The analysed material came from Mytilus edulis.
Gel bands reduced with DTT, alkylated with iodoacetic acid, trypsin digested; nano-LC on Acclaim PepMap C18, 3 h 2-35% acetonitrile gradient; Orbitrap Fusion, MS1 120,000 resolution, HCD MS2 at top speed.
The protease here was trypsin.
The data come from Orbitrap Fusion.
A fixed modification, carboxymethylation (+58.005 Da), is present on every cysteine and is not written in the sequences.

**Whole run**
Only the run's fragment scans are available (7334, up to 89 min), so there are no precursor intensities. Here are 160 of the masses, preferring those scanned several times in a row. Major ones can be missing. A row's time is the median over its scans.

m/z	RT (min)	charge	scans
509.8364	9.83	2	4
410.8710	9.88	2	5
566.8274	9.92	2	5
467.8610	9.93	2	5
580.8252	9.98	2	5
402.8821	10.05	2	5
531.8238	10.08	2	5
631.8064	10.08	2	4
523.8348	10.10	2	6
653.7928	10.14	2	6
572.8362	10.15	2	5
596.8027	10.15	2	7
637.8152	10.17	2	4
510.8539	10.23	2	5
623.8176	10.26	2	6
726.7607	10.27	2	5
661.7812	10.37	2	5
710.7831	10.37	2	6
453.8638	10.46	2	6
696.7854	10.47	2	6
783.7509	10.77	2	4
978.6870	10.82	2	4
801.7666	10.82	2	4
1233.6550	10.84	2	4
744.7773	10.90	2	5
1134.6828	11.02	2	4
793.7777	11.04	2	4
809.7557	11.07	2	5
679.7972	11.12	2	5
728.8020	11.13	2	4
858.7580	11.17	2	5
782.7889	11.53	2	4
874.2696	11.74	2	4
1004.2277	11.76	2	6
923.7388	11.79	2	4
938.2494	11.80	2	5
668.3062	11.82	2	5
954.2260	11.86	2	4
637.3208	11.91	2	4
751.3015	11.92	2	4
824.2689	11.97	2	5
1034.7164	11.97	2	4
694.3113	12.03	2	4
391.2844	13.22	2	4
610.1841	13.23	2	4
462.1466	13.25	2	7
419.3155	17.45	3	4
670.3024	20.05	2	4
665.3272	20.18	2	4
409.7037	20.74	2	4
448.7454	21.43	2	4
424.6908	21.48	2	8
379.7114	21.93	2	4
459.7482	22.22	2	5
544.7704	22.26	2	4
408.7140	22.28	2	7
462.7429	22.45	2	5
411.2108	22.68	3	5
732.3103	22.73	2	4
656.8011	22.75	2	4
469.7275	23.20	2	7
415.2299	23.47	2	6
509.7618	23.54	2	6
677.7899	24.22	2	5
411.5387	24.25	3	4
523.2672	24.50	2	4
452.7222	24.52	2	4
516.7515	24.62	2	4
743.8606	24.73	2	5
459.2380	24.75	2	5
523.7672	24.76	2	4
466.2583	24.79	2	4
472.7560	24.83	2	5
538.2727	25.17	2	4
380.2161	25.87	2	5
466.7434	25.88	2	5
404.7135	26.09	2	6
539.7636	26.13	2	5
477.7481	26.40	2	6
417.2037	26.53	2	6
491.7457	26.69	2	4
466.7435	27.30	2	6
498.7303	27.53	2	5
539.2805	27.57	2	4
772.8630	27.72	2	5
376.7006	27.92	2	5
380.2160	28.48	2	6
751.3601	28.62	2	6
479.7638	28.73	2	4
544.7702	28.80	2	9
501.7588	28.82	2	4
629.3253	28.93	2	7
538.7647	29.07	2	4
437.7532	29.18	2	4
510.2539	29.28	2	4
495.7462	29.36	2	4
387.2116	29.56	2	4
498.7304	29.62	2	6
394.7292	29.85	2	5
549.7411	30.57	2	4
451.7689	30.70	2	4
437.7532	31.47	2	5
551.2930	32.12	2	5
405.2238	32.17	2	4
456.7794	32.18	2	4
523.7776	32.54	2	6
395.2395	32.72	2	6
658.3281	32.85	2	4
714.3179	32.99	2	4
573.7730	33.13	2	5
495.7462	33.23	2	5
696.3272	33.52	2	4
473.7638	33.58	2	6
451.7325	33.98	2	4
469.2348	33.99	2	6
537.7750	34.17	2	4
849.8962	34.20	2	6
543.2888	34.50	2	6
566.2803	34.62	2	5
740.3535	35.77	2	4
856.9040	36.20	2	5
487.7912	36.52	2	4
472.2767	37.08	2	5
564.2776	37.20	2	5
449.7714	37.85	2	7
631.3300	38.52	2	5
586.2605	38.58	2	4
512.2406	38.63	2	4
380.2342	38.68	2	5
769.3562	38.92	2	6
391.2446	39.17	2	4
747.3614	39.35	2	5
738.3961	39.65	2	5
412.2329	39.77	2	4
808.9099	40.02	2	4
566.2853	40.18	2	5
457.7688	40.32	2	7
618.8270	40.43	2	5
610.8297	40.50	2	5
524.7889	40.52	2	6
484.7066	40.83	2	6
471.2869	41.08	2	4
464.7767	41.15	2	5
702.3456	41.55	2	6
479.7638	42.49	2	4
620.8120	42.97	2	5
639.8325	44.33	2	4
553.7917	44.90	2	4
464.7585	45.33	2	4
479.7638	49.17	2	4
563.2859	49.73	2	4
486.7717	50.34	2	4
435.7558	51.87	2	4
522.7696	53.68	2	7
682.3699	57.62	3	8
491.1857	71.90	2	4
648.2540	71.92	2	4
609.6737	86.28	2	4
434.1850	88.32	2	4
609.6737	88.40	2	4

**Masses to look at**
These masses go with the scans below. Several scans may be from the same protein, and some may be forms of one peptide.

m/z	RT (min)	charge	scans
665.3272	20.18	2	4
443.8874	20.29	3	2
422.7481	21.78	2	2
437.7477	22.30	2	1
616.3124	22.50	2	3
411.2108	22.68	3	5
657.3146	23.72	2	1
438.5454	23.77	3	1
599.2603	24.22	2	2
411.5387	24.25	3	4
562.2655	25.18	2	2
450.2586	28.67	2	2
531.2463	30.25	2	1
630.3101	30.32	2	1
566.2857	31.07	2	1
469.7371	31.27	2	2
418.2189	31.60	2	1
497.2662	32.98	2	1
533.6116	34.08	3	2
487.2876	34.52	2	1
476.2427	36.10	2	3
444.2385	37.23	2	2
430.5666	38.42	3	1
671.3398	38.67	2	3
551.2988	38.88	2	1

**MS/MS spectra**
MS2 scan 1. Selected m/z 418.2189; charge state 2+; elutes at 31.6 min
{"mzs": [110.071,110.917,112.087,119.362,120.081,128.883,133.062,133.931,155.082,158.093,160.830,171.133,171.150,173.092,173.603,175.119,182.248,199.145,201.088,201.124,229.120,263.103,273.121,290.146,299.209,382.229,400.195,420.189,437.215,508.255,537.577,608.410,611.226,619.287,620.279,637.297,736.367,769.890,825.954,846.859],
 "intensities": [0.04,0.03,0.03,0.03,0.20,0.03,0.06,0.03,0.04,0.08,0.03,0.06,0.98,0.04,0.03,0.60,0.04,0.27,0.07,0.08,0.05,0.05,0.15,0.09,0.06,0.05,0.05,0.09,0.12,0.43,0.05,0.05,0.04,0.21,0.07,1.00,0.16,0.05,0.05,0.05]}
Peaks accounted for: 175.119 is y1 +R | 290.146 is y2 +D | 437.215 is y3 +F | 508.255 is y4 +A | 637.297 is y5 +E | 736.367 is y6 +V | 199.145 is b2 +VV | 158.093 is y1-NH3 | 273.121 is y2-NH3 | 420.189 is y3-NH3 | 619.287 is y5-H2O | 620.279 is y5-NH3 | 171.150 is a2 | 173.092 is int(EA-CO) | 201.088 is int(EA) | 201.124 is int(VE-CO) | 229.120 is int(VE) | 263.103 is int(FD) | 112.087 is imm(R-NH3) | 120.081 is imm(F)
Possible peptides:
1) VVEAFDR - 0.99

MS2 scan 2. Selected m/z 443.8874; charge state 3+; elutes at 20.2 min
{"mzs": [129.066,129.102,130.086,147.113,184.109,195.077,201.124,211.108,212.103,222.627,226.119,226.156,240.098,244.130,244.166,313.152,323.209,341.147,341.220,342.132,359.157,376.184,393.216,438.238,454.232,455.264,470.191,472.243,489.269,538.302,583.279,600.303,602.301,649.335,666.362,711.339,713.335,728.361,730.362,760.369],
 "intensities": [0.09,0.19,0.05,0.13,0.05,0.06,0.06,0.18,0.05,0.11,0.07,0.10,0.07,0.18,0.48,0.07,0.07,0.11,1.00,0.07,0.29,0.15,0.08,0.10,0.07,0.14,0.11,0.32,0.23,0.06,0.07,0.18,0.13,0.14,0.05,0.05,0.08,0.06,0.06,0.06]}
Peaks accounted for: 147.113 is y1 +K | 244.166 is y2 +P | 341.220 is y3 +P | 455.264 is y4 +N | 602.301 is y5 +M[Oxidation] | 730.362 is y6 +Q | 244.130 is b2 +KD | 359.157 is b3 +D | 472.243 is b4 +I | 600.303 is b5 +Q | 728.361 is b6 +Q | 129.102 is y1-H2O | 130.086 is y1-NH3 | 226.156 is y2-H2O | 323.209 is y3-H2O | 438.238 is y4-NH3 | 538.302 is y5-CH4SO | 666.362 is y6-CH4SO | 713.335 is y6-NH3 | 226.119 is b2-H2O | 341.147 is b3-H2O | 342.132 is b3-NH3 | 454.232 is b4-H2O | 583.279 is b5-NH3 | 711.339 is b6-NH3 | 184.109 is int(NP-CO) | 212.103 is int(NP)
Possible peptides:
1) KDDIQQM[Oxidation]NPPK - 0.90
2) KDDLQQM[Oxidation]NPPK - 0.05

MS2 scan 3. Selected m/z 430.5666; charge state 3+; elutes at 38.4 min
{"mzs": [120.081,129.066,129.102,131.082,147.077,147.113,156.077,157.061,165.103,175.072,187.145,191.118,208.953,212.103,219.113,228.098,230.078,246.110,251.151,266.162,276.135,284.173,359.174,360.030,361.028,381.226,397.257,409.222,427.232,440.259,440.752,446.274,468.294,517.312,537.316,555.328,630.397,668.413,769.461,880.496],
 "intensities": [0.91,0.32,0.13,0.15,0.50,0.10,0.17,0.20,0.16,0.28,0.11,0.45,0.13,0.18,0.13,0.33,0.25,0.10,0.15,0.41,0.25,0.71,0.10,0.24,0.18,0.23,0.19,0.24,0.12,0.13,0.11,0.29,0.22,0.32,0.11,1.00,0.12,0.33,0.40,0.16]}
Peaks accounted for: 147.113 is y1 +K | 284.173 is y2 +H | 397.257 is y3 +L | 468.294 is y4 +A | 555.328 is y5 +S | 668.413 is y6 +I | 769.461 is y7 +T | 175.072 is b2 +SS | 246.110 is b3 +A | 129.102 is y1-H2O | 266.162 is y2-H2O | 537.316 is y5-H2O | 880.496 is y8-NH3 | 440.259 is y8-H2O(2+) | 440.752 is y8-NH3(2+) | 157.061 is b2-H2O | 228.098 is b3-H2O | 147.077 is a2 | 191.118 is int(AF-CO) | 219.113 is int(AF) | 251.151 is int(LH) | 276.135 is int(FQ) | 409.222 is int(SALH) | 120.081 is imm(F)
Possible peptides:
1) SSAFQTISALHK - 0.99

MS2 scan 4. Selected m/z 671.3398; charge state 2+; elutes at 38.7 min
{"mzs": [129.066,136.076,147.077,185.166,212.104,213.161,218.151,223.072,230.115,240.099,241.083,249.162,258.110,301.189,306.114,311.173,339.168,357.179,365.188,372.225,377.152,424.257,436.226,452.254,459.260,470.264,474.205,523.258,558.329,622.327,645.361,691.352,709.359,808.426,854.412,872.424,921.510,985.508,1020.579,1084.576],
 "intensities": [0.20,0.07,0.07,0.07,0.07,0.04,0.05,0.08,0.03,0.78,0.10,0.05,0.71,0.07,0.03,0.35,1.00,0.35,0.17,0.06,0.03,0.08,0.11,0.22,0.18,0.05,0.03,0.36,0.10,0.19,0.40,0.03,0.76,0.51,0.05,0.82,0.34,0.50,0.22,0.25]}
Peaks accounted for: 218.151 is y2 +AK | 365.188 is y3 +M[Oxidation] | 436.226 is y4 +A | 523.258 is y5 +S | 622.327 is y6 +V | 709.359 is y7 +S | 872.424 is y8 +Y | 985.508 is y9 +L | 1084.576 is y10 +V | 258.110 is b2 +EQ | 357.179 is b3 +V | 470.264 is b4 +L | 301.189 is y3-CH4SO | 372.225 is y4-CH4SO | 459.260 is y5-CH4SO | 558.329 is y6-CH4SO | 645.361 is y7-CH4SO | 691.352 is y7-H2O | 808.426 is y8-CH4SO | 854.412 is y8-H2O | 921.510 is y9-CH4SO | 1020.579 is y10-CH4SO | 240.099 is b2-H2O | 241.083 is b2-NH3 | 339.168 is b3-H2O | 452.254 is b4-H2O | 230.115 is a2 | 185.166 is int(VL-CO) | 213.161 is int(VL) | 306.114 is int(SAM[Oxidation]) | 377.152 is int(SAM[Oxidation]A) | 136.076 is imm(Y)
Possible peptides:
1) EQVLYSVSAM[Oxidation]AK - 0.99

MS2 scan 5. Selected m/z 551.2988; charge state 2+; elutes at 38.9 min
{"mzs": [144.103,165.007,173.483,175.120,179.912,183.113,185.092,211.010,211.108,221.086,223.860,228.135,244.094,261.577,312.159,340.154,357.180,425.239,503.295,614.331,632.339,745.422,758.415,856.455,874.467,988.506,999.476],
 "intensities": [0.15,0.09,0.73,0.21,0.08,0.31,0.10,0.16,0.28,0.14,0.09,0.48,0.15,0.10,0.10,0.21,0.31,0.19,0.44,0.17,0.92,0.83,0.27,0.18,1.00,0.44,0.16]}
Peaks accounted for: 175.120 is y1 +R | 503.295 is y4 +NTL | 632.339 is y5 +E | 745.422 is y6 +L | 874.467 is y7 +E | 988.506 is y8 +N | 228.135 is b2 +LN | 357.180 is b3 +E | 614.331 is y5-H2O | 856.455 is y7-H2O | 211.108 is b2-NH3 | 340.154 is b3-NH3 | 244.094 is int(NE)
Possible peptides:
1) LNELENTLR - 0.99

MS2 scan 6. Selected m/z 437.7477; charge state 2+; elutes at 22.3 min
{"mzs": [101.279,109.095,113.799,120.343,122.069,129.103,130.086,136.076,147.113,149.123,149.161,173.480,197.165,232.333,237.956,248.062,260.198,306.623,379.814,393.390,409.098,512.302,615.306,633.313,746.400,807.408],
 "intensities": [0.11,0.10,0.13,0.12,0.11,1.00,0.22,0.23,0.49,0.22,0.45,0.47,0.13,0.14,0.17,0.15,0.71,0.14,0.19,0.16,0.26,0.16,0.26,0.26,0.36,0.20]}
Peaks accounted for: 147.113 is y1 +K | 260.198 is y2 +L | 633.313 is y5 +EQ[Deamidated]D | 746.400 is y6 +I | 615.306 is b5 | 129.103 is y1-H2O | 130.086 is y1-NH3
Possible peptides:
1) KIEQ[Deamidated]DLK - 0.85
2) KLEQ[Deamidated]DLK - 0.10

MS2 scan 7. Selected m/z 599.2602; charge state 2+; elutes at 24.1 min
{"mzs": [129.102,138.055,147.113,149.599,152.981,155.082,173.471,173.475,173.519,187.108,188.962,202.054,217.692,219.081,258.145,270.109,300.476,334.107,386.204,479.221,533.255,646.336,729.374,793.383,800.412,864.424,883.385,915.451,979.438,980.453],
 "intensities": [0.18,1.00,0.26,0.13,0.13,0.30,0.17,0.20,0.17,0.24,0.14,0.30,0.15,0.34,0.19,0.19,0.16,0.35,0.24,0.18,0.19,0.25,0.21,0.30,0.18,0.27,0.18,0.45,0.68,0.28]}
Peaks accounted for: 147.113 is y1 +K | 533.255 is y4 +EEQ | 646.336 is y5 +L | 793.383 is y6 +M[Oxidation] | 864.424 is y7 +A | 979.438 is y8 +D | 219.081 is b2 +AM[Oxidation] | 334.107 is b3 +D | 129.102 is y1-H2O | 258.145 is y2-NH3 | 386.204 is y3-H2O | 800.412 is y7-CH4SO | 155.082 is b2-CH4SO | 270.109 is b3-CH4SO
Possible peptides:
1) AM[Oxidation]DAM[Oxidation]LEEQK - 0.99

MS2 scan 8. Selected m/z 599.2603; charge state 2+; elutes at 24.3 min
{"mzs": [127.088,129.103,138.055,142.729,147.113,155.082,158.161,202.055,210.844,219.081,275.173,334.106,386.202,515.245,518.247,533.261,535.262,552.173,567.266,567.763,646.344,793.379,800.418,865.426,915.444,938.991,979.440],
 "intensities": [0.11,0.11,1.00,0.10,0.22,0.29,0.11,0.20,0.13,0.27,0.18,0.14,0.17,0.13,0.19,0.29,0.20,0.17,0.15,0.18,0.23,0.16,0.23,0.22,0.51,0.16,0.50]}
Same precursor as scan 7 and at about the same time. Shared peaks include scan 7's b2, b3, y1, y4, y5, y6 and y8.
Peaks accounted for: 147.113 is y1 +K | 275.173 is y2 +Q | 533.261 is y4 +EE | 646.344 is y5 +L | 793.379 is y6 +M[Oxidation] | 979.440 is y8 +DA | 219.081 is b2 +AM[Oxidation] | 334.106 is b3 +D | 552.173 is b5 +AM[Oxidation] | 129.103 is y1-H2O | 386.202 is y3-H2O | 515.245 is y4-H2O | 800.418 is y7-CH4SO | 915.444 is y8-CH4SO | 155.082 is b2-CH4SO | 567.266 is precursor-CH4SO(2+) | 567.763 is precursor-CH4SO(2+)+i
Possible peptides:
1) AM[Oxidation]DAM[Oxidation]LEEQK - 0.99

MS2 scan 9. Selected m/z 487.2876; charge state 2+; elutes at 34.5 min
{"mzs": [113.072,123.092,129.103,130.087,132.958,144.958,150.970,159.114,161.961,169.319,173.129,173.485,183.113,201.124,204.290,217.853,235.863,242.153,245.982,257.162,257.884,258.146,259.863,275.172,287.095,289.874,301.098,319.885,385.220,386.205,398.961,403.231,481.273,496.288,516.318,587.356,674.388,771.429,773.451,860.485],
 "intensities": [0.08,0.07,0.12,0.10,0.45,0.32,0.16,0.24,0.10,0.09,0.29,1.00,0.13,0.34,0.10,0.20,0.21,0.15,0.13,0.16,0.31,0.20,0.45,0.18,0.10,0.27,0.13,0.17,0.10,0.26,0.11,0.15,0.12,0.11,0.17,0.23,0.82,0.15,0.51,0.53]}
Peaks accounted for: 275.172 is y2 +QK | 403.231 is y3 +Q | 516.318 is y4 +L | 587.356 is y5 +A | 674.388 is y6 +S | 773.451 is y7 +V | 860.485 is y8 +S | 201.124 is b2 +IS | 129.103 is y1-H2O | 130.087 is y1-NH3 | 257.162 is y2-H2O | 258.146 is y2-NH3 | 385.220 is y3-H2O | 386.205 is y3-NH3 | 183.113 is b2-H2O | 173.129 is a2 | 242.153 is int(LQ)
Possible peptides:
1) ISVSALQQK - 0.99

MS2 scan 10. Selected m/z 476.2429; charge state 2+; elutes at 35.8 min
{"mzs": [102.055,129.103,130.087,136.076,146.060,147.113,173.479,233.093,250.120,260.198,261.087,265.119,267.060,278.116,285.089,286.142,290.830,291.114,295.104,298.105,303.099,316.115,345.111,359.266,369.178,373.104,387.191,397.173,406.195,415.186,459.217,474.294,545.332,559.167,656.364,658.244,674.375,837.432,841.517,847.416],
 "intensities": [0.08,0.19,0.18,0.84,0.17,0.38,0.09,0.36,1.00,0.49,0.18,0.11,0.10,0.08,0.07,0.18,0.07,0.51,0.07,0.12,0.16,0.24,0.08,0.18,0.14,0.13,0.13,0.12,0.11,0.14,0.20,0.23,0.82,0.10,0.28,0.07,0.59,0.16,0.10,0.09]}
Peaks accounted for: 147.113 is y1 +K | 260.198 is y2 +L | 359.266 is y3 +V | 474.294 is y4 +D | 545.332 is y5 +A | 674.375 is y6 +E | 837.432 is y7 +Y | 278.116 is b2 +NY | 129.103 is y1-H2O | 130.087 is y1-NH3 | 656.364 is y6-H2O | 261.087 is b2-NH3 | 250.120 is a2 | 286.142 is int(ADV) | 298.105 is int(EAD-H2O) | 316.115 is int(EAD) | 415.186 is int(EADV) | 102.055 is imm(E) | 136.076 is imm(Y)
Possible peptides:
1) NYEADVLK - 0.99

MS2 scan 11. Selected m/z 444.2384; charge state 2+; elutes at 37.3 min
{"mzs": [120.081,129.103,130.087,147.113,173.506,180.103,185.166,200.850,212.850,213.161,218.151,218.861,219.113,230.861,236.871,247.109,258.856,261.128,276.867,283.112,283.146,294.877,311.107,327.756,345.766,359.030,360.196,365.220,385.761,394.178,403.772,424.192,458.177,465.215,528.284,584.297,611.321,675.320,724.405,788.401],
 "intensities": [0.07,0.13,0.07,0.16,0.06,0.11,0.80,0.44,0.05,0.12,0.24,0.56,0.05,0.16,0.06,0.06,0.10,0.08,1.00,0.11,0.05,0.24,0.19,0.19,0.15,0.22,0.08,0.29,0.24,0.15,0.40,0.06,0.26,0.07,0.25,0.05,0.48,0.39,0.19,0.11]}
Peaks accounted for: 147.113 is y1 +K | 218.151 is y2 +A | 365.220 is y3 +F | 528.284 is y4 +Y | 675.320 is y5 +M[Oxidation] | 788.401 is y6 +I | 213.161 is b2 +VI | 360.196 is b3 +M[Oxidation] | 129.103 is y1-H2O | 130.087 is y1-NH3 | 611.321 is y5-CH4SO | 724.405 is y6-CH4SO | 185.166 is a2 | 424.192 is int(IM[Oxidation]Y) | 458.177 is int(M[Oxidation]YF) | 120.081 is imm(F)
Possible peptides:
1) VIM[Oxidation]YFAK - 0.99

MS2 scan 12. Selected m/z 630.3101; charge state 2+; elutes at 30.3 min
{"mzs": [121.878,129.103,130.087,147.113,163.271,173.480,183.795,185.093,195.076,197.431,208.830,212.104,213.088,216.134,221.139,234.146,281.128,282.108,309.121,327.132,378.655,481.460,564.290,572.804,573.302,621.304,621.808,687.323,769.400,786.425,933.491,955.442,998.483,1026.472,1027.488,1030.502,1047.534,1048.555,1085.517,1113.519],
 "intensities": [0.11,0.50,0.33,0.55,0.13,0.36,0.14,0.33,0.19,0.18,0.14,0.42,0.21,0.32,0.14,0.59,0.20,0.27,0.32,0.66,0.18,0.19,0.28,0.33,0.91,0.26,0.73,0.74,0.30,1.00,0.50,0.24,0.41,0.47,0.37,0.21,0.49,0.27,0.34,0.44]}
Peaks accounted for: 147.113 is y1 +K | 234.146 is y2 +S | 573.302 is y6 | 786.425 is y8 +GR | 933.491 is y9 +F | 1047.534 is y10 +N | 572.804 is y11(2+) +P | 213.088 is b2 +[Formyl]-SP | 327.132 is b3 +N | 687.323 is b6 +FGR | 955.442 is b9 +PGN | 1026.472 is b10 +A | 1113.519 is b11 +S | 129.103 is y1-H2O | 130.087 is y1-NH3 | 216.134 is y2-H2O | 769.400 is y8-NH3 | 1030.502 is y10-NH3 | 564.290 is y11-NH3(2+) | 195.076 is b2-H2O | 309.121 is b3-H2O | 185.093 is a2 | 998.483 is a10 | 1085.517 is a11 | 621.304 is precursor-H2O(2+) | 621.808 is precursor-NH3(2+) | 212.104 is int(PN)
Possible peptides:
1) [Formyl]-SPNFGRPGNASK - 0.50
2) S[Formyl]PNFGRPGNASK - 0.35

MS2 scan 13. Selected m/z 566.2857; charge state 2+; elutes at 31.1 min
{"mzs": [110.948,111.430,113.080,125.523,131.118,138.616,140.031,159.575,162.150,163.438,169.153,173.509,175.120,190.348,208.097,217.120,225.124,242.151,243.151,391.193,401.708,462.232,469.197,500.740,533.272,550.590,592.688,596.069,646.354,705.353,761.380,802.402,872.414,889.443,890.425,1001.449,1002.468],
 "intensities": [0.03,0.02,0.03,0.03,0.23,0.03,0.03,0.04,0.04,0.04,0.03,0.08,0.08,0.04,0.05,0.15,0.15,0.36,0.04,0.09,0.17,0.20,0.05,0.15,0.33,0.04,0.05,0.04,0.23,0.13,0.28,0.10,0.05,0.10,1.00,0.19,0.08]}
Peaks accounted for: 175.120 is y1 +R | 391.193 is y3 +SE | 462.232 is y4 +A | 533.272 is y5 +A | 646.354 is y6 +L | 761.380 is y7 +D | 890.425 is y8 +E | 242.151 is b2 +LQ | 872.414 is y8-H2O | 1001.449 is y9-NH3 | 500.740 is y9-H2O(2+) | 225.124 is b2-NH3 | 469.197 is b4-NH3
Possible peptides:
1) LQEDLAASER - 0.99

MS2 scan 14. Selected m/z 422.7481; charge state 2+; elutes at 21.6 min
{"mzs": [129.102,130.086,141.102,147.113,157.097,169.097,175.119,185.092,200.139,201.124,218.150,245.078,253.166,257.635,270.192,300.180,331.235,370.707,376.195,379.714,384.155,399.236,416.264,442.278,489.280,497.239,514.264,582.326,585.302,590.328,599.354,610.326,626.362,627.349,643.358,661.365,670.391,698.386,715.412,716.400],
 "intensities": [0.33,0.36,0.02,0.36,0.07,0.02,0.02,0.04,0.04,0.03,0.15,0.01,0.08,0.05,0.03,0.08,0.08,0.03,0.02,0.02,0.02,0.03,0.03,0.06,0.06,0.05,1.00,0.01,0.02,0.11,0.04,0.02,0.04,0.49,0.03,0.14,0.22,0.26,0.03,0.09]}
Peaks accounted for: 147.113 is y1 +K | 218.150 is y2 +A | 331.235 is y3 +L | 270.192 is b2 +LR | 399.236 is b3 +E | 514.264 is b4 +D | 257.635 is b4(2+) | 627.349 is b5 +L | 698.386 is b6 +A | 129.102 is y1-H2O | 130.086 is y1-NH3 | 200.139 is y2-H2O | 201.124 is y2-NH3 | 253.166 is b2-NH3 | 497.239 is b4-NH3 | 610.326 is b5-NH3 | 599.354 is a5 | 670.391 is a6 | 245.078 is int(ED)
Possible peptides:
1) LREDLAK - 0.95

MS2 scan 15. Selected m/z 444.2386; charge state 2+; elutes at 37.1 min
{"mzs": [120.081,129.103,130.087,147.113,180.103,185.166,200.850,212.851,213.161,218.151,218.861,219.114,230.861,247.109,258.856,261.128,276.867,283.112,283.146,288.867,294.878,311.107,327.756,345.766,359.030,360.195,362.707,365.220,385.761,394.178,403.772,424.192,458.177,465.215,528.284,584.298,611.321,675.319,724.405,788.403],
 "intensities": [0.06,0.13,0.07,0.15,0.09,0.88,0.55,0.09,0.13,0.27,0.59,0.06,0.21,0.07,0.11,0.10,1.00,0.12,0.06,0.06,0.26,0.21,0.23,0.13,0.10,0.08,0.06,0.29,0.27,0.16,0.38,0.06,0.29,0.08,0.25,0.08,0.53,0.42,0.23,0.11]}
Same precursor as scan 11 and at about the same time. Shared peaks include that scan's b2, b3, y1, y2, y3, y4, y5 and y6.
Peaks accounted for: 147.113 is y1 +K | 218.151 is y2 +A | 365.220 is y3 +F | 528.284 is y4 +Y | 675.319 is y5 +M[Oxidation] | 788.403 is y6 +I | 213.161 is b2 +VI | 360.195 is b3 +M[Oxidation] | 129.103 is y1-H2O | 130.087 is y1-NH3 | 611.321 is y5-CH4SO | 724.405 is y6-CH4SO | 185.166 is a2 | 424.192 is int(IM[Oxidation]Y) | 458.177 is int(M[Oxidation]YF) | 120.081 is imm(F)
Possible peptides:
1) VIM[Oxidation]YFAK - 0.99

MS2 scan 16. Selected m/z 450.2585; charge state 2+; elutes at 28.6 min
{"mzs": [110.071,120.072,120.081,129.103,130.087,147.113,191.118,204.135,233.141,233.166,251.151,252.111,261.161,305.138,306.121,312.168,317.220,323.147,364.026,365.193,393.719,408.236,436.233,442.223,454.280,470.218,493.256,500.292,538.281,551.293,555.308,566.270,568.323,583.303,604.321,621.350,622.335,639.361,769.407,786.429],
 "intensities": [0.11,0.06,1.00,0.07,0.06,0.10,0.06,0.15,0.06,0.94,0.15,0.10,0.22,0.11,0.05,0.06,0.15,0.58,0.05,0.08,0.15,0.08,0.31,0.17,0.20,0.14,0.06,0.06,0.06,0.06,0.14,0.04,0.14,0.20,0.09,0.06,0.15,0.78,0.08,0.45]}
Peaks accounted for: 147.113 is y1 +K | 204.135 is y2 +G | 317.220 is y3 +L | 454.280 is y4 +H | 568.323 is y5 +N | 639.361 is y6 +A | 786.429 is y7 +F | 393.719 is y7(2+) | 261.161 is b2 +LF | 583.303 is b5 +ANH | 129.103 is y1-H2O | 130.087 is y1-NH3 | 551.293 is y5-NH3 | 622.335 is y6-NH3 | 769.407 is y7-NH3 | 566.270 is b5-NH3 | 233.166 is a2 | 555.308 is a5 | 251.151 is int(HL) | 252.111 is int(NH) | 323.147 is int(ANH) | 365.193 is int(NHL) | 436.233 is int(ANHL) | 470.218 is int(FANH) | 110.071 is imm(H) | 120.081 is imm(F)
Possible peptides:
1) LFANHLGK - 0.99

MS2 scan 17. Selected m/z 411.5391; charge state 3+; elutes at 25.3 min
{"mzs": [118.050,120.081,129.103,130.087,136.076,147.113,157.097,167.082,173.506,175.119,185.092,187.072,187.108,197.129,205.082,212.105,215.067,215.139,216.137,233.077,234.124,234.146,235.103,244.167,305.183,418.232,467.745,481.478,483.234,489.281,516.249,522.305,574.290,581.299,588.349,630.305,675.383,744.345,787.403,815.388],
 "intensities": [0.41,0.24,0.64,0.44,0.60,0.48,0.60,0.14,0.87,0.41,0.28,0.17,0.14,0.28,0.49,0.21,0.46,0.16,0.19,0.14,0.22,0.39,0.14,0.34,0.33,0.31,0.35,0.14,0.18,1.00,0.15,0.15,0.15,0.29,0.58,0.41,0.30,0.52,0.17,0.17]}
Peaks accounted for: 147.113 is y1 +K | 234.146 is y2 +S | 305.183 is y3 +A | 574.290 is y6 +PGN[Deamidated] | 787.403 is y8 +GR | 467.745 is y9(2+) +F | 185.092 is b2 +SP | 129.103 is y1-H2O | 130.087 is y1-NH3 | 216.137 is y2-H2O | 516.249 is y10-NH3(2+) | 167.082 is b2-H2O | 157.097 is a2 | 120.081 is imm(F)
Possible peptides:
1) SPNFGRPGN[Deamidated]ASK - 0.95

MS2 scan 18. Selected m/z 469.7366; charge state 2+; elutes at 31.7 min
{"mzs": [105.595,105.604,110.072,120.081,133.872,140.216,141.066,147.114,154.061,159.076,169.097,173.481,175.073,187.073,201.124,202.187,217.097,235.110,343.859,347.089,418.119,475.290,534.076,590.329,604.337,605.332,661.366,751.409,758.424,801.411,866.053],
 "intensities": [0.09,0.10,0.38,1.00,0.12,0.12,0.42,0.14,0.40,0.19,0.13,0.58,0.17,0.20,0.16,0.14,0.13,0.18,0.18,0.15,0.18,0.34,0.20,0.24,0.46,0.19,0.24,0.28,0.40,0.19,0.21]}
Peaks accounted for: 147.114 is y1 +K | 475.290 is y4 +SQI | 604.337 is y5 +E | 751.409 is y6 +F | 187.073 is b2 +AD | 159.076 is a2 | 120.081 is imm(F)
Possible peptides:
1) ADFESQIK via the M+1 peak - 0.98

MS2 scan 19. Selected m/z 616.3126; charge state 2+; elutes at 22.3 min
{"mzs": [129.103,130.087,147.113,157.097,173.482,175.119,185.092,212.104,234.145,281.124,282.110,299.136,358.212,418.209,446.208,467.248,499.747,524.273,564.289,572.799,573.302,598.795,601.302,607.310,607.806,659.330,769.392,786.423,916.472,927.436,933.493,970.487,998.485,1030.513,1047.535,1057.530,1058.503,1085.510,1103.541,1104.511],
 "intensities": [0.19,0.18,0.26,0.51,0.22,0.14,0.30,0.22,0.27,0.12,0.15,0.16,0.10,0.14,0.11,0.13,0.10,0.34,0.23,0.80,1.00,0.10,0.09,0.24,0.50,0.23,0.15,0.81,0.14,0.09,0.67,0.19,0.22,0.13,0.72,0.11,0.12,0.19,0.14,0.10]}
Compared with scan 17, this peptide measures about 0.98 Da lighter. Shared peaks include that scan's b2, y1 and y2. Shifted by that mass, divided by the ion's charge: scan 17's y6 to 573.302, y8 to 786.423, y9(2+) to 467.248.
Peaks accounted for: 147.113 is y1 +K | 234.145 is y2 +S | 573.302 is y6 | 786.423 is y8 +GR | 933.493 is y9 +F | 467.248 is y9(2+) | 1047.535 is y10 +N | 524.273 is y10(2+) | 572.799 is y11(2+) +P | 185.092 is b2 +SP | 299.136 is b3 +N | 446.208 is b4 +F | 659.330 is b6 +GR | 927.436 is b9 +PGN | 998.485 is b10 +A | 499.747 is b10(2+) | 1085.510 is b11 +S | 129.103 is y1-H2O | 130.087 is y1-NH3 | 769.392 is y8-NH3 | 916.472 is y9-NH3 | 1030.513 is y10-NH3 | 564.289 is y11-NH3(2+) | 281.124 is b3-H2O | 282.110 is b3-NH3 | 157.097 is a2 | 418.209 is a4 | 970.487 is a10 | 607.310 is precursor-H2O(2+) | 607.806 is precursor-NH3(2+) | 212.104 is int(PN)
Possible peptides:
1) SPNFGRPGNASK - 0.99

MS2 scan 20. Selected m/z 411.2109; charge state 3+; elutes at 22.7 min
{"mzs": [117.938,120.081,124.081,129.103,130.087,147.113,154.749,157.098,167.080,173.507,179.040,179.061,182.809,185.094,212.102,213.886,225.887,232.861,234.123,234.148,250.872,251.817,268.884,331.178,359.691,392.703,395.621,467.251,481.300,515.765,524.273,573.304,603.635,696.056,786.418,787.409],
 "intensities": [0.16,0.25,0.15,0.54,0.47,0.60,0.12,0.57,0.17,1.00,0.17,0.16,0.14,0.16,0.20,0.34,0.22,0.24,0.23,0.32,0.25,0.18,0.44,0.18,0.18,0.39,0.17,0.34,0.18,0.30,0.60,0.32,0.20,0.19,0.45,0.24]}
Same neutral mass as scan 19, at another charge and at about the same time. Recurring here: scan 19's b2, y1, y2, y6, y8, y9(2+) and y10(2+).
Peaks accounted for: 147.113 is y1 +K | 234.148 is y2 +S | 573.304 is y6 | 786.418 is y8 +GR | 467.251 is y9(2+) +F | 524.273 is y10(2+) +N | 185.094 is b2 +SP | 129.103 is y1-H2O | 130.087 is y1-NH3 | 515.765 is y10-NH3(2+) | 167.080 is b2-H2O | 157.098 is a2 | 212.102 is int(PN) | 120.081 is imm(F)
Possible peptides:
1) SPNFGRPGNASK - 0.99

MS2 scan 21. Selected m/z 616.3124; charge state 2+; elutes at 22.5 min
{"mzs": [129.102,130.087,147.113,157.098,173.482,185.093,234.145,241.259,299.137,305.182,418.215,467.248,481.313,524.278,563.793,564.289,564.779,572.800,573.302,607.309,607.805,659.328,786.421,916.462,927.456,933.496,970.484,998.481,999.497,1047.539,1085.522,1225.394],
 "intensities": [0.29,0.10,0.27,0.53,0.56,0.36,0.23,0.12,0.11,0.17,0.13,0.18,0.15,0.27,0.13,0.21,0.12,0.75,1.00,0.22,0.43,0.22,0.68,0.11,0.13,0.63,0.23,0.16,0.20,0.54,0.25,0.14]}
The same precursor as scan 19 and at about the same time. The peaks in common include that scan's y2, y6, y8, y9, y9(2+), y10, y10(2+) and y11(2+).
Peaks accounted for: 147.113 is y1 +K | 234.145 is y2 +S | 305.182 is y3 +A | 573.302 is y6 +PGN | 786.421 is y8 +GR | 933.496 is y9 +F | 467.248 is y9(2+) | 1047.539 is y10 +N | 524.278 is y10(2+) | 572.800 is y11(2+) +P | 185.093 is b2 +SP | 299.137 is b3 +N | 659.328 is b6 +FGR | 927.456 is b9 +PGN | 998.481 is b10 +A | 1085.522 is b11 +S | 129.102 is y1-H2O | 130.087 is y1-NH3 | 916.462 is y9-NH3 | 563.793 is y11-H2O(2+) | 564.289 is y11-NH3(2+) | 157.098 is a2 | 970.484 is a10 | 607.309 is precursor-H2O(2+) | 607.805 is precursor-NH3(2+)
Possible peptides:
1) SPNFGRPGNASK - 0.99

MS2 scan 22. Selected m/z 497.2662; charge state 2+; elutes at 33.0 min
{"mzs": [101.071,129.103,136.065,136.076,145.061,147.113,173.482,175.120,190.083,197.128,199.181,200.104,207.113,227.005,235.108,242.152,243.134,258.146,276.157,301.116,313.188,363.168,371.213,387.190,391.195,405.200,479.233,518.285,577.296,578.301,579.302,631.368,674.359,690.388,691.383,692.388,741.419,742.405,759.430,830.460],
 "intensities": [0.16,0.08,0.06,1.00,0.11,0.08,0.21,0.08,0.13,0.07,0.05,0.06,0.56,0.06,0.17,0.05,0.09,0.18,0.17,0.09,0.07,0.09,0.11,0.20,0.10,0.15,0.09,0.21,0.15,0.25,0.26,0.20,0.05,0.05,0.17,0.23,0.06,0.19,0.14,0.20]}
Peaks accounted for: 147.113 is y1 +K | 276.157 is y2 +E | 405.200 is y3 +E | 518.285 is y4 +I | 631.368 is y5 +I | 759.430 is y6 +Q | 830.460 is y7 +A | 235.108 is b2 +YA | 363.168 is b3 +Q | 129.103 is y1-H2O | 258.146 is y2-H2O | 387.190 is y3-H2O | 741.419 is y6-H2O | 742.405 is y6-NH3 | 371.213 is y6-H2O(2+) | 207.113 is a2 | 200.104 is int(AQ) | 242.152 is int(QI) | 243.134 is int(IE) | 313.188 is int(AQI) | 101.071 is imm(Q) | 136.076 is imm(Y)
Possible peptides:
1) YAQIIEEK - 0.99

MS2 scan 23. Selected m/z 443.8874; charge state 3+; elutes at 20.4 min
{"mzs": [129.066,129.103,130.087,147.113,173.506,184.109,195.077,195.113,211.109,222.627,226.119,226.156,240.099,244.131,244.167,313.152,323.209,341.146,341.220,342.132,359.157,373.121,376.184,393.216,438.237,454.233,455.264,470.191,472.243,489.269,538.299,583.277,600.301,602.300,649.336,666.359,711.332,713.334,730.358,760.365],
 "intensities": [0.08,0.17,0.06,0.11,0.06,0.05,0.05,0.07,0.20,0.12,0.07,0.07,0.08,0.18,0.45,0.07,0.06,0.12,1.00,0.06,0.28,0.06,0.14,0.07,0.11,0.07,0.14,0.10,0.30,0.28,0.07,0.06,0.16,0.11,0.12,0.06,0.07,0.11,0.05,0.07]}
Same precursor as scan 2 and at about the same time. Shared peaks include scan 2's b4, b5, y1, y2, y3, y4, y5 and y6.
Peaks accounted for: 147.113 is y1 +K | 244.167 is y2 +P | 341.220 is y3 +P | 455.264 is y4 +N | 602.300 is y5 +M[Oxidation] | 730.358 is y6 +Q | 244.131 is b2 +KD | 359.157 is b3 +D | 472.243 is b4 +I | 600.301 is b5 +Q | 129.103 is y1-H2O | 130.087 is y1-NH3 | 226.156 is y2-H2O | 323.209 is y3-H2O | 438.237 is y4-NH3 | 538.299 is y5-CH4SO | 666.359 is y6-CH4SO | 713.334 is y6-NH3 | 226.119 is b2-H2O | 341.146 is b3-H2O | 342.132 is b3-NH3 | 454.233 is b4-H2O | 583.277 is b5-NH3 | 711.332 is b6-NH3 | 195.113 is int(PP)
Possible peptides:
1) KDDIQQM[Oxidation]NPPK - 0.90
2) KDDLQQM[Oxidation]NPPK - 0.05

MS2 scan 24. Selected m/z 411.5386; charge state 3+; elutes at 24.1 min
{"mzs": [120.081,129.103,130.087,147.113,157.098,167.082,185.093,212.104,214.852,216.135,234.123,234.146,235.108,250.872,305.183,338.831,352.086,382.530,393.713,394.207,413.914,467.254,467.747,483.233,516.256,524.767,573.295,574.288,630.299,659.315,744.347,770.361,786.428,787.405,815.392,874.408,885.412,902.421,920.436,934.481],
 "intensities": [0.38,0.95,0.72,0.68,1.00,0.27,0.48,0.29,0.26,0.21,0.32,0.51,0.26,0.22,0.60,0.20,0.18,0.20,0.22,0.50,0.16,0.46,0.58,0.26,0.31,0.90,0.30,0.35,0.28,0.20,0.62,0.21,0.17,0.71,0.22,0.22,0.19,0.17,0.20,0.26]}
Same precursor as scan 17. Recurring here: that scan's b2, y1, y2, y3, y6, y8 and y9(2+).
Peaks accounted for: 147.113 is y1 +K | 234.146 is y2 +S | 305.183 is y3 +A | 574.288 is y6 +PGN[Deamidated] | 787.405 is y8 +GR | 394.207 is y8(2+) | 934.481 is y9 +F | 467.747 is y9(2+) | 524.767 is y10(2+) +N | 573.295 is y11(2+) +P | 382.530 is y11(3+) | 185.093 is b2 +SP | 659.315 is b6 | 129.103 is y1-H2O | 130.087 is y1-NH3 | 216.135 is y2-H2O | 516.256 is y10-NH3(2+) | 167.082 is b2-H2O | 157.098 is a2 | 212.104 is int(PN) | 120.081 is imm(F)
Possible peptides:
1) SPNFGRPGN[Deamidated]ASK - 0.95

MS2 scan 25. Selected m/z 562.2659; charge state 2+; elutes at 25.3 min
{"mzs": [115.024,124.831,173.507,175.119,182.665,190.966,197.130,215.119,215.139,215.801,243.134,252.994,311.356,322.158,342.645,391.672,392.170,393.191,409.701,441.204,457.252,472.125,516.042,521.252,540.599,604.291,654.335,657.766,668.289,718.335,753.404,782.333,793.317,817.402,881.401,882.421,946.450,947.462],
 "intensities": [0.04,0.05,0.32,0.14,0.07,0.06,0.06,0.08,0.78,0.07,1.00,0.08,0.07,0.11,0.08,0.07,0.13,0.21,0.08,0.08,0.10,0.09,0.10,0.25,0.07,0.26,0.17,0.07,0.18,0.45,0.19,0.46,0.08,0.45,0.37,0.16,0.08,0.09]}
Peaks accounted for: 175.119 is y1 +R | 322.158 is y2 +M[Oxidation] | 393.191 is y3 +A | 521.252 is y4 +Q | 668.289 is y5 +M[Oxidation] | 782.333 is y6 +N | 391.672 is y6(2+) | 881.401 is y7 +V | 441.204 is y7(2+) | 243.134 is b2 +LE | 457.252 is y4-CH4SO | 604.291 is y5-CH4SO | 718.335 is y6-CH4SO | 817.402 is y7-CH4SO | 946.450 is y8-CH4SO | 215.139 is a2
Possible peptides:
1) LEVNM[Oxidation]QAM[Oxidation]R - 0.99

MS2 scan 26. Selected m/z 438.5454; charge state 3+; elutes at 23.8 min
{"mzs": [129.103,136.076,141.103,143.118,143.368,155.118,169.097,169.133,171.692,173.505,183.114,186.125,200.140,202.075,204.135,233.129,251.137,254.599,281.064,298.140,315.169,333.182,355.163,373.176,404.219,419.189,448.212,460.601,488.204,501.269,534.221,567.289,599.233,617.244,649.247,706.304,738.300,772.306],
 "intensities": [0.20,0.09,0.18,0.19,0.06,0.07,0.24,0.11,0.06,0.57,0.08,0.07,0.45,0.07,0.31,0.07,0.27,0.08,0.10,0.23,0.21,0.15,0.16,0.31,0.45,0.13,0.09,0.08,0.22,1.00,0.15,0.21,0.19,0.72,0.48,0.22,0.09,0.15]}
Peaks accounted for: 204.135 is y2 +GK | 333.182 is y3 +E | 404.219 is y4 +A | 501.269 is y5 +P | 251.137 is y5(2+) | 373.176 is b3 +DKE | 488.204 is b4 +D | 617.244 is b5 +E | 129.103 is y1-H2O | 186.125 is y2-H2O | 315.169 is y3-H2O | 355.163 is b3-H2O | 599.233 is b5-H2O | 141.103 is int(PA-CO) | 169.097 is int(PA) | 298.140 is int(PAE)
Possible peptides:
1) DKEDEPVPAEGK - 0.99

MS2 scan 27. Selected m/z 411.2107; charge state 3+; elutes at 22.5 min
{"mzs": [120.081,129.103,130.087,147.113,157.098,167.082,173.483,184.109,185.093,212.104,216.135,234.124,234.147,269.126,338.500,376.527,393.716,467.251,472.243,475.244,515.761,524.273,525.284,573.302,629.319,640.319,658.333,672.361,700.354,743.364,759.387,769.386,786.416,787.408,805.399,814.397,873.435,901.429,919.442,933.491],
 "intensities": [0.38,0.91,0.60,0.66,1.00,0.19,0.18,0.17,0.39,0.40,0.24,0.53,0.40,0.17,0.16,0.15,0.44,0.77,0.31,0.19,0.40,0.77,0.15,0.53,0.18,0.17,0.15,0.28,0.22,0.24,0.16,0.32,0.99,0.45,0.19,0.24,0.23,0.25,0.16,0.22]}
Same neutral mass as scan 21, at another charge and at about the same time. The peaks in common include that scan's b2, y1, y2, y6, y9, y9(2+) and y10(2+).
Peaks accounted for: 147.113 is y1 +K | 234.147 is y2 +S | 573.302 is y6 | 393.716 is y8(2+) +GR | 933.491 is y9 +F | 467.251 is y9(2+) | 524.273 is y10(2+) +N | 185.093 is b2 +SP | 129.103 is y1-H2O | 130.087 is y1-NH3 | 216.135 is y2-H2O | 515.761 is y10-NH3(2+) | 167.082 is b2-H2O | 157.098 is a2 | 184.109 is int(PN-CO) | 212.104 is int(PN) | 269.126 is int(PGN) | 475.244 is int(NFGR) | 120.081 is imm(F)
Possible peptides:
1) SPNFGRPGNASK - 0.99

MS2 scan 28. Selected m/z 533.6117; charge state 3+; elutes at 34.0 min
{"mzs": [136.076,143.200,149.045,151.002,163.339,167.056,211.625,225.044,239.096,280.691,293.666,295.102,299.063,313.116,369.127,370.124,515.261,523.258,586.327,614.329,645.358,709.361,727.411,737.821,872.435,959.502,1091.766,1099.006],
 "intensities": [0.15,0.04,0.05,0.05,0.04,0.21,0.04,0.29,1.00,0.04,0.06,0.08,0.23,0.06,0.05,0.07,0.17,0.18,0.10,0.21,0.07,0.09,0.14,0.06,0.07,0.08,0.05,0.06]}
Compared with scan 4, the neutral mass is about 257.15 Da heavier. Recurring here: scan 4's y5, y7 and y8. Shifted by that mass: that scan's b2 to 515.261 (b4 here), b3 to 614.329 (b5 here), b4 to 727.411 (b6 here).
Peaks accounted for: 523.258 is y5 | 709.361 is y7 +SV | 872.435 is y8 +Y | 515.261 is b4 | 614.329 is b5 +V | 727.411 is b6 +L | 645.358 is y7-CH4SO | 959.502 is b8-H2O | 136.076 is imm(Y)
Possible peptides:
1) TREQVLYSVSAM[Oxidation]AK - 0.90

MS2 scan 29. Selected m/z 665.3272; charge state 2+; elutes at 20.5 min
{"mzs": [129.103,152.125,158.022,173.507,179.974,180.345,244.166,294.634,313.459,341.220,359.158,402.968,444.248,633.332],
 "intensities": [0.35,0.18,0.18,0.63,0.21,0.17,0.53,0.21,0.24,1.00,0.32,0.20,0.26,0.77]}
The same neutral mass as scan 2, at another charge and at about the same time. The peaks in common include scan 2's b3, y2 and y3.
Peaks accounted for: 244.166 is y2 +PK | 341.220 is y3 +P | 359.158 is b3 +KDD | 129.103 is y1-H2O | 633.332 is precursor-CH4SO(2+)
Possible peptides:
1) KDDIQQM[Oxidation]NPPK - 0.85
2) KDDLQQM[Oxidation]NPPK - 0.05

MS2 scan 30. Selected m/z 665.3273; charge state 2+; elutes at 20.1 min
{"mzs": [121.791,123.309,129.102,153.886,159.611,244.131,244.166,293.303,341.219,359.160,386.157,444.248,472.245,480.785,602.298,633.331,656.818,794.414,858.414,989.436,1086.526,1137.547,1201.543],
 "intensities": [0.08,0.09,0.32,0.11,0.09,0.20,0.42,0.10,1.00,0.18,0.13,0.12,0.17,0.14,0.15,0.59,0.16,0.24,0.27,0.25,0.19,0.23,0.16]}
Same precursor as scan 29 and at about the same time. Shared peaks include that scan's b3, y2 and y3.
Peaks accounted for: 244.166 is y2 +PK | 341.219 is y3 +P | 602.298 is y5 +M[Oxidation]N | 858.414 is y7 +QQ | 1086.526 is y9 +DI | 1201.543 is y10 +D | 244.131 is b2 +KD | 359.160 is b3 +D | 472.245 is b4 +I | 989.436 is b8 | 129.102 is y1-H2O | 794.414 is y7-CH4SO | 444.248 is a4 | 633.331 is precursor-CH4SO(2+) | 656.818 is precursor-NH3(2+)
Possible peptides:
1) KDDIQQM[Oxidation]NPPK - 0.90
2) KDDLQQM[Oxidation]NPPK - 0.05

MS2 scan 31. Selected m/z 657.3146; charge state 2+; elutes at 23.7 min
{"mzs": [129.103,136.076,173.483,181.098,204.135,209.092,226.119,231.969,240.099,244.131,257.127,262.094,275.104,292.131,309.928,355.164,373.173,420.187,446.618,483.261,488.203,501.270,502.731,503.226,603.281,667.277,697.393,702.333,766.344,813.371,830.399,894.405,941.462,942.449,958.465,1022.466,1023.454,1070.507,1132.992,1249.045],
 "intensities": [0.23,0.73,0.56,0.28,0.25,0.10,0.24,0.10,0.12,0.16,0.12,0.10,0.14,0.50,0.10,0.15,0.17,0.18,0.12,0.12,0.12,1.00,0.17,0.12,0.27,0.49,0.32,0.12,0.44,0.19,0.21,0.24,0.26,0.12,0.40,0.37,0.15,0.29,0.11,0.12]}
Same neutral mass as scan 26, in a different charge state and at about the same time. Shared peaks include scan 26's b3, b4, y2 and y5.
Peaks accounted for: 204.135 is y2 +GK | 501.270 is y5 +PAE | 697.393 is y7 +PV | 941.462 is y9 +DE | 1070.507 is y10 +E | 244.131 is b2 +DK | 373.173 is b3 +E | 488.203 is b4 +D | 813.371 is b7 +EPV | 129.103 is y1-H2O | 483.261 is y5-H2O | 226.119 is b2-H2O | 355.164 is b3-H2O
Possible peptides:
1) DKEDEPVPAEGK - 0.99

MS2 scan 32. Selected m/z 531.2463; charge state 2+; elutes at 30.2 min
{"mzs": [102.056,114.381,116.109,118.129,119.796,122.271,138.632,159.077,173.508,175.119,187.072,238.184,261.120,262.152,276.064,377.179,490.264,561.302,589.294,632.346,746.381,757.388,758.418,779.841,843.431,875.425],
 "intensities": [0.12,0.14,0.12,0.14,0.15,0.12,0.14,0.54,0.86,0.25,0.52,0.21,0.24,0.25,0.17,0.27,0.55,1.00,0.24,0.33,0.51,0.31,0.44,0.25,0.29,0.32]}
Peaks accounted for: 175.119 is y1 +R | 262.152 is y2 +S | 377.179 is y3 +S[Formyl] | 490.264 is y4 +L | 561.302 is y5 +A | 632.346 is y6 +A | 746.381 is y7 +N | 875.425 is y8 +E | 187.072 is b2 +DA | 159.077 is a2 | 102.056 is imm(E)
Possible peptides:
1) DAENAALS[Formyl]SR - 0.75
2) DAENAALSS[Formyl]R - 0.15

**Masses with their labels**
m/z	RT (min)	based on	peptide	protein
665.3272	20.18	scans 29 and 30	KDDIQQM[Oxidation]NPPK	MYH6_7 (A0A8S3SV11)
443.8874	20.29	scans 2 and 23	KDDIQQM[Oxidation]NPPK	MYH6_7 (A0A8S3SV11)
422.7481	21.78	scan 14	LREDLAK	MYH6_7 (A0A8S3SV11)
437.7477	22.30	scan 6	KIEQ[Deamidated]DLK	MYH6_7 (A0A8S3SV11)
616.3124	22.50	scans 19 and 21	SPNFGRPGNASK	MYH6_7 (A0A8S3SV11)
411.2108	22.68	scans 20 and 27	SPNFGRPGNASK	MYH6_7 (A0A8S3SV11)
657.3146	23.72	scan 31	DKEDEPVPAEGK	MYH6_7 (A0A8S3SV11)
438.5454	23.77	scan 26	DKEDEPVPAEGK	MYH6_7 (A0A8S3SV11)
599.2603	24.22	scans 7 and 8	AM[Oxidation]DAM[Oxidation]LEEQK	MYH9s (A0A8S3QQ76)
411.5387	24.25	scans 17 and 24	SPNFGRPGN[Deamidated]ASK	MYH6_7 (A0A8S3SV11)
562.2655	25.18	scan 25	LEVNM[Oxidation]QAM[Oxidation]R	MYH9s (A0A8S3QQ76)
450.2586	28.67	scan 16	LFANHLGK	MYH6_7 (A0A8S3SV11)
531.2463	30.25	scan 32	DAENAALS[Formyl]SR (site uncertain)	MYH6_7 (A0A8S3SV11)
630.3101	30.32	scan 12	[Formyl]-SPNFGRPGNASK (site uncertain)	MYH6_7 (A0A8S3SV11)
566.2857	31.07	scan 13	LQEDLAASER	MYH9s (A0A8S3QQ76)
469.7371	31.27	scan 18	ADFESQIK via the M+1 peak	MYH6_7 (A0A8S3SV11)
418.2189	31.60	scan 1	VVEAFDR	MYH9s (A0A8S3QQ76)
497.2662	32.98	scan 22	YAQIIEEK	MYH9s (A0A8S3QQ76)
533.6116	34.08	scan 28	TREQVLYSVSAM[Oxidation]AK	MYH6_7 (A0A8S3SV11)
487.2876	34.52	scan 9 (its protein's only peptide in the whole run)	ISVSALQQK	FLNA (A0A8S3QI84) (rests on one peptide)
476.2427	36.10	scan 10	NYEADVLK	MYH9s (A0A8S3QQ76)
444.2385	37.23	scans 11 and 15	VIM[Oxidation]YFAK	MYH6_7 (A0A8S3SV11)
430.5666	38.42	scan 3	SSAFQTISALHK	MYH6_7 (A0A8S3SV11)
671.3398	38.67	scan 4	EQVLYSVSAM[Oxidation]AK	MYH6_7 (A0A8S3SV11)
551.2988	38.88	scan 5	LNELENTLR	MYH9s (A0A8S3QQ76)

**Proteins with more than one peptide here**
- Scans 1, 5, 7, 8, 10, 13, 22 and 25: 7 peptides of MYH9s (MEDL_12485, A0A8S3QQ76). These scans cover residues 878-884, 896-903, 1550-1559, 1579-1587, 1698-1715 and 1796-1804 of its 1944 residues.
- Scans 2, 3, 4, 6, 11, 12, 14, 15, 16, 17, 18, 19, 20, 21, 23, 24, 26, 27, 28, 29, 30, 31 and 32: 12 peptides of MYH6_7 (MEDL_36678, A0A8S3SV11). These scans cover residues 72-82, 228-234, 243-254, 459-472, 595-614, 682-693, 899-905, 953-960, 1094-1100 and 1124-1133 of its 2018 residues.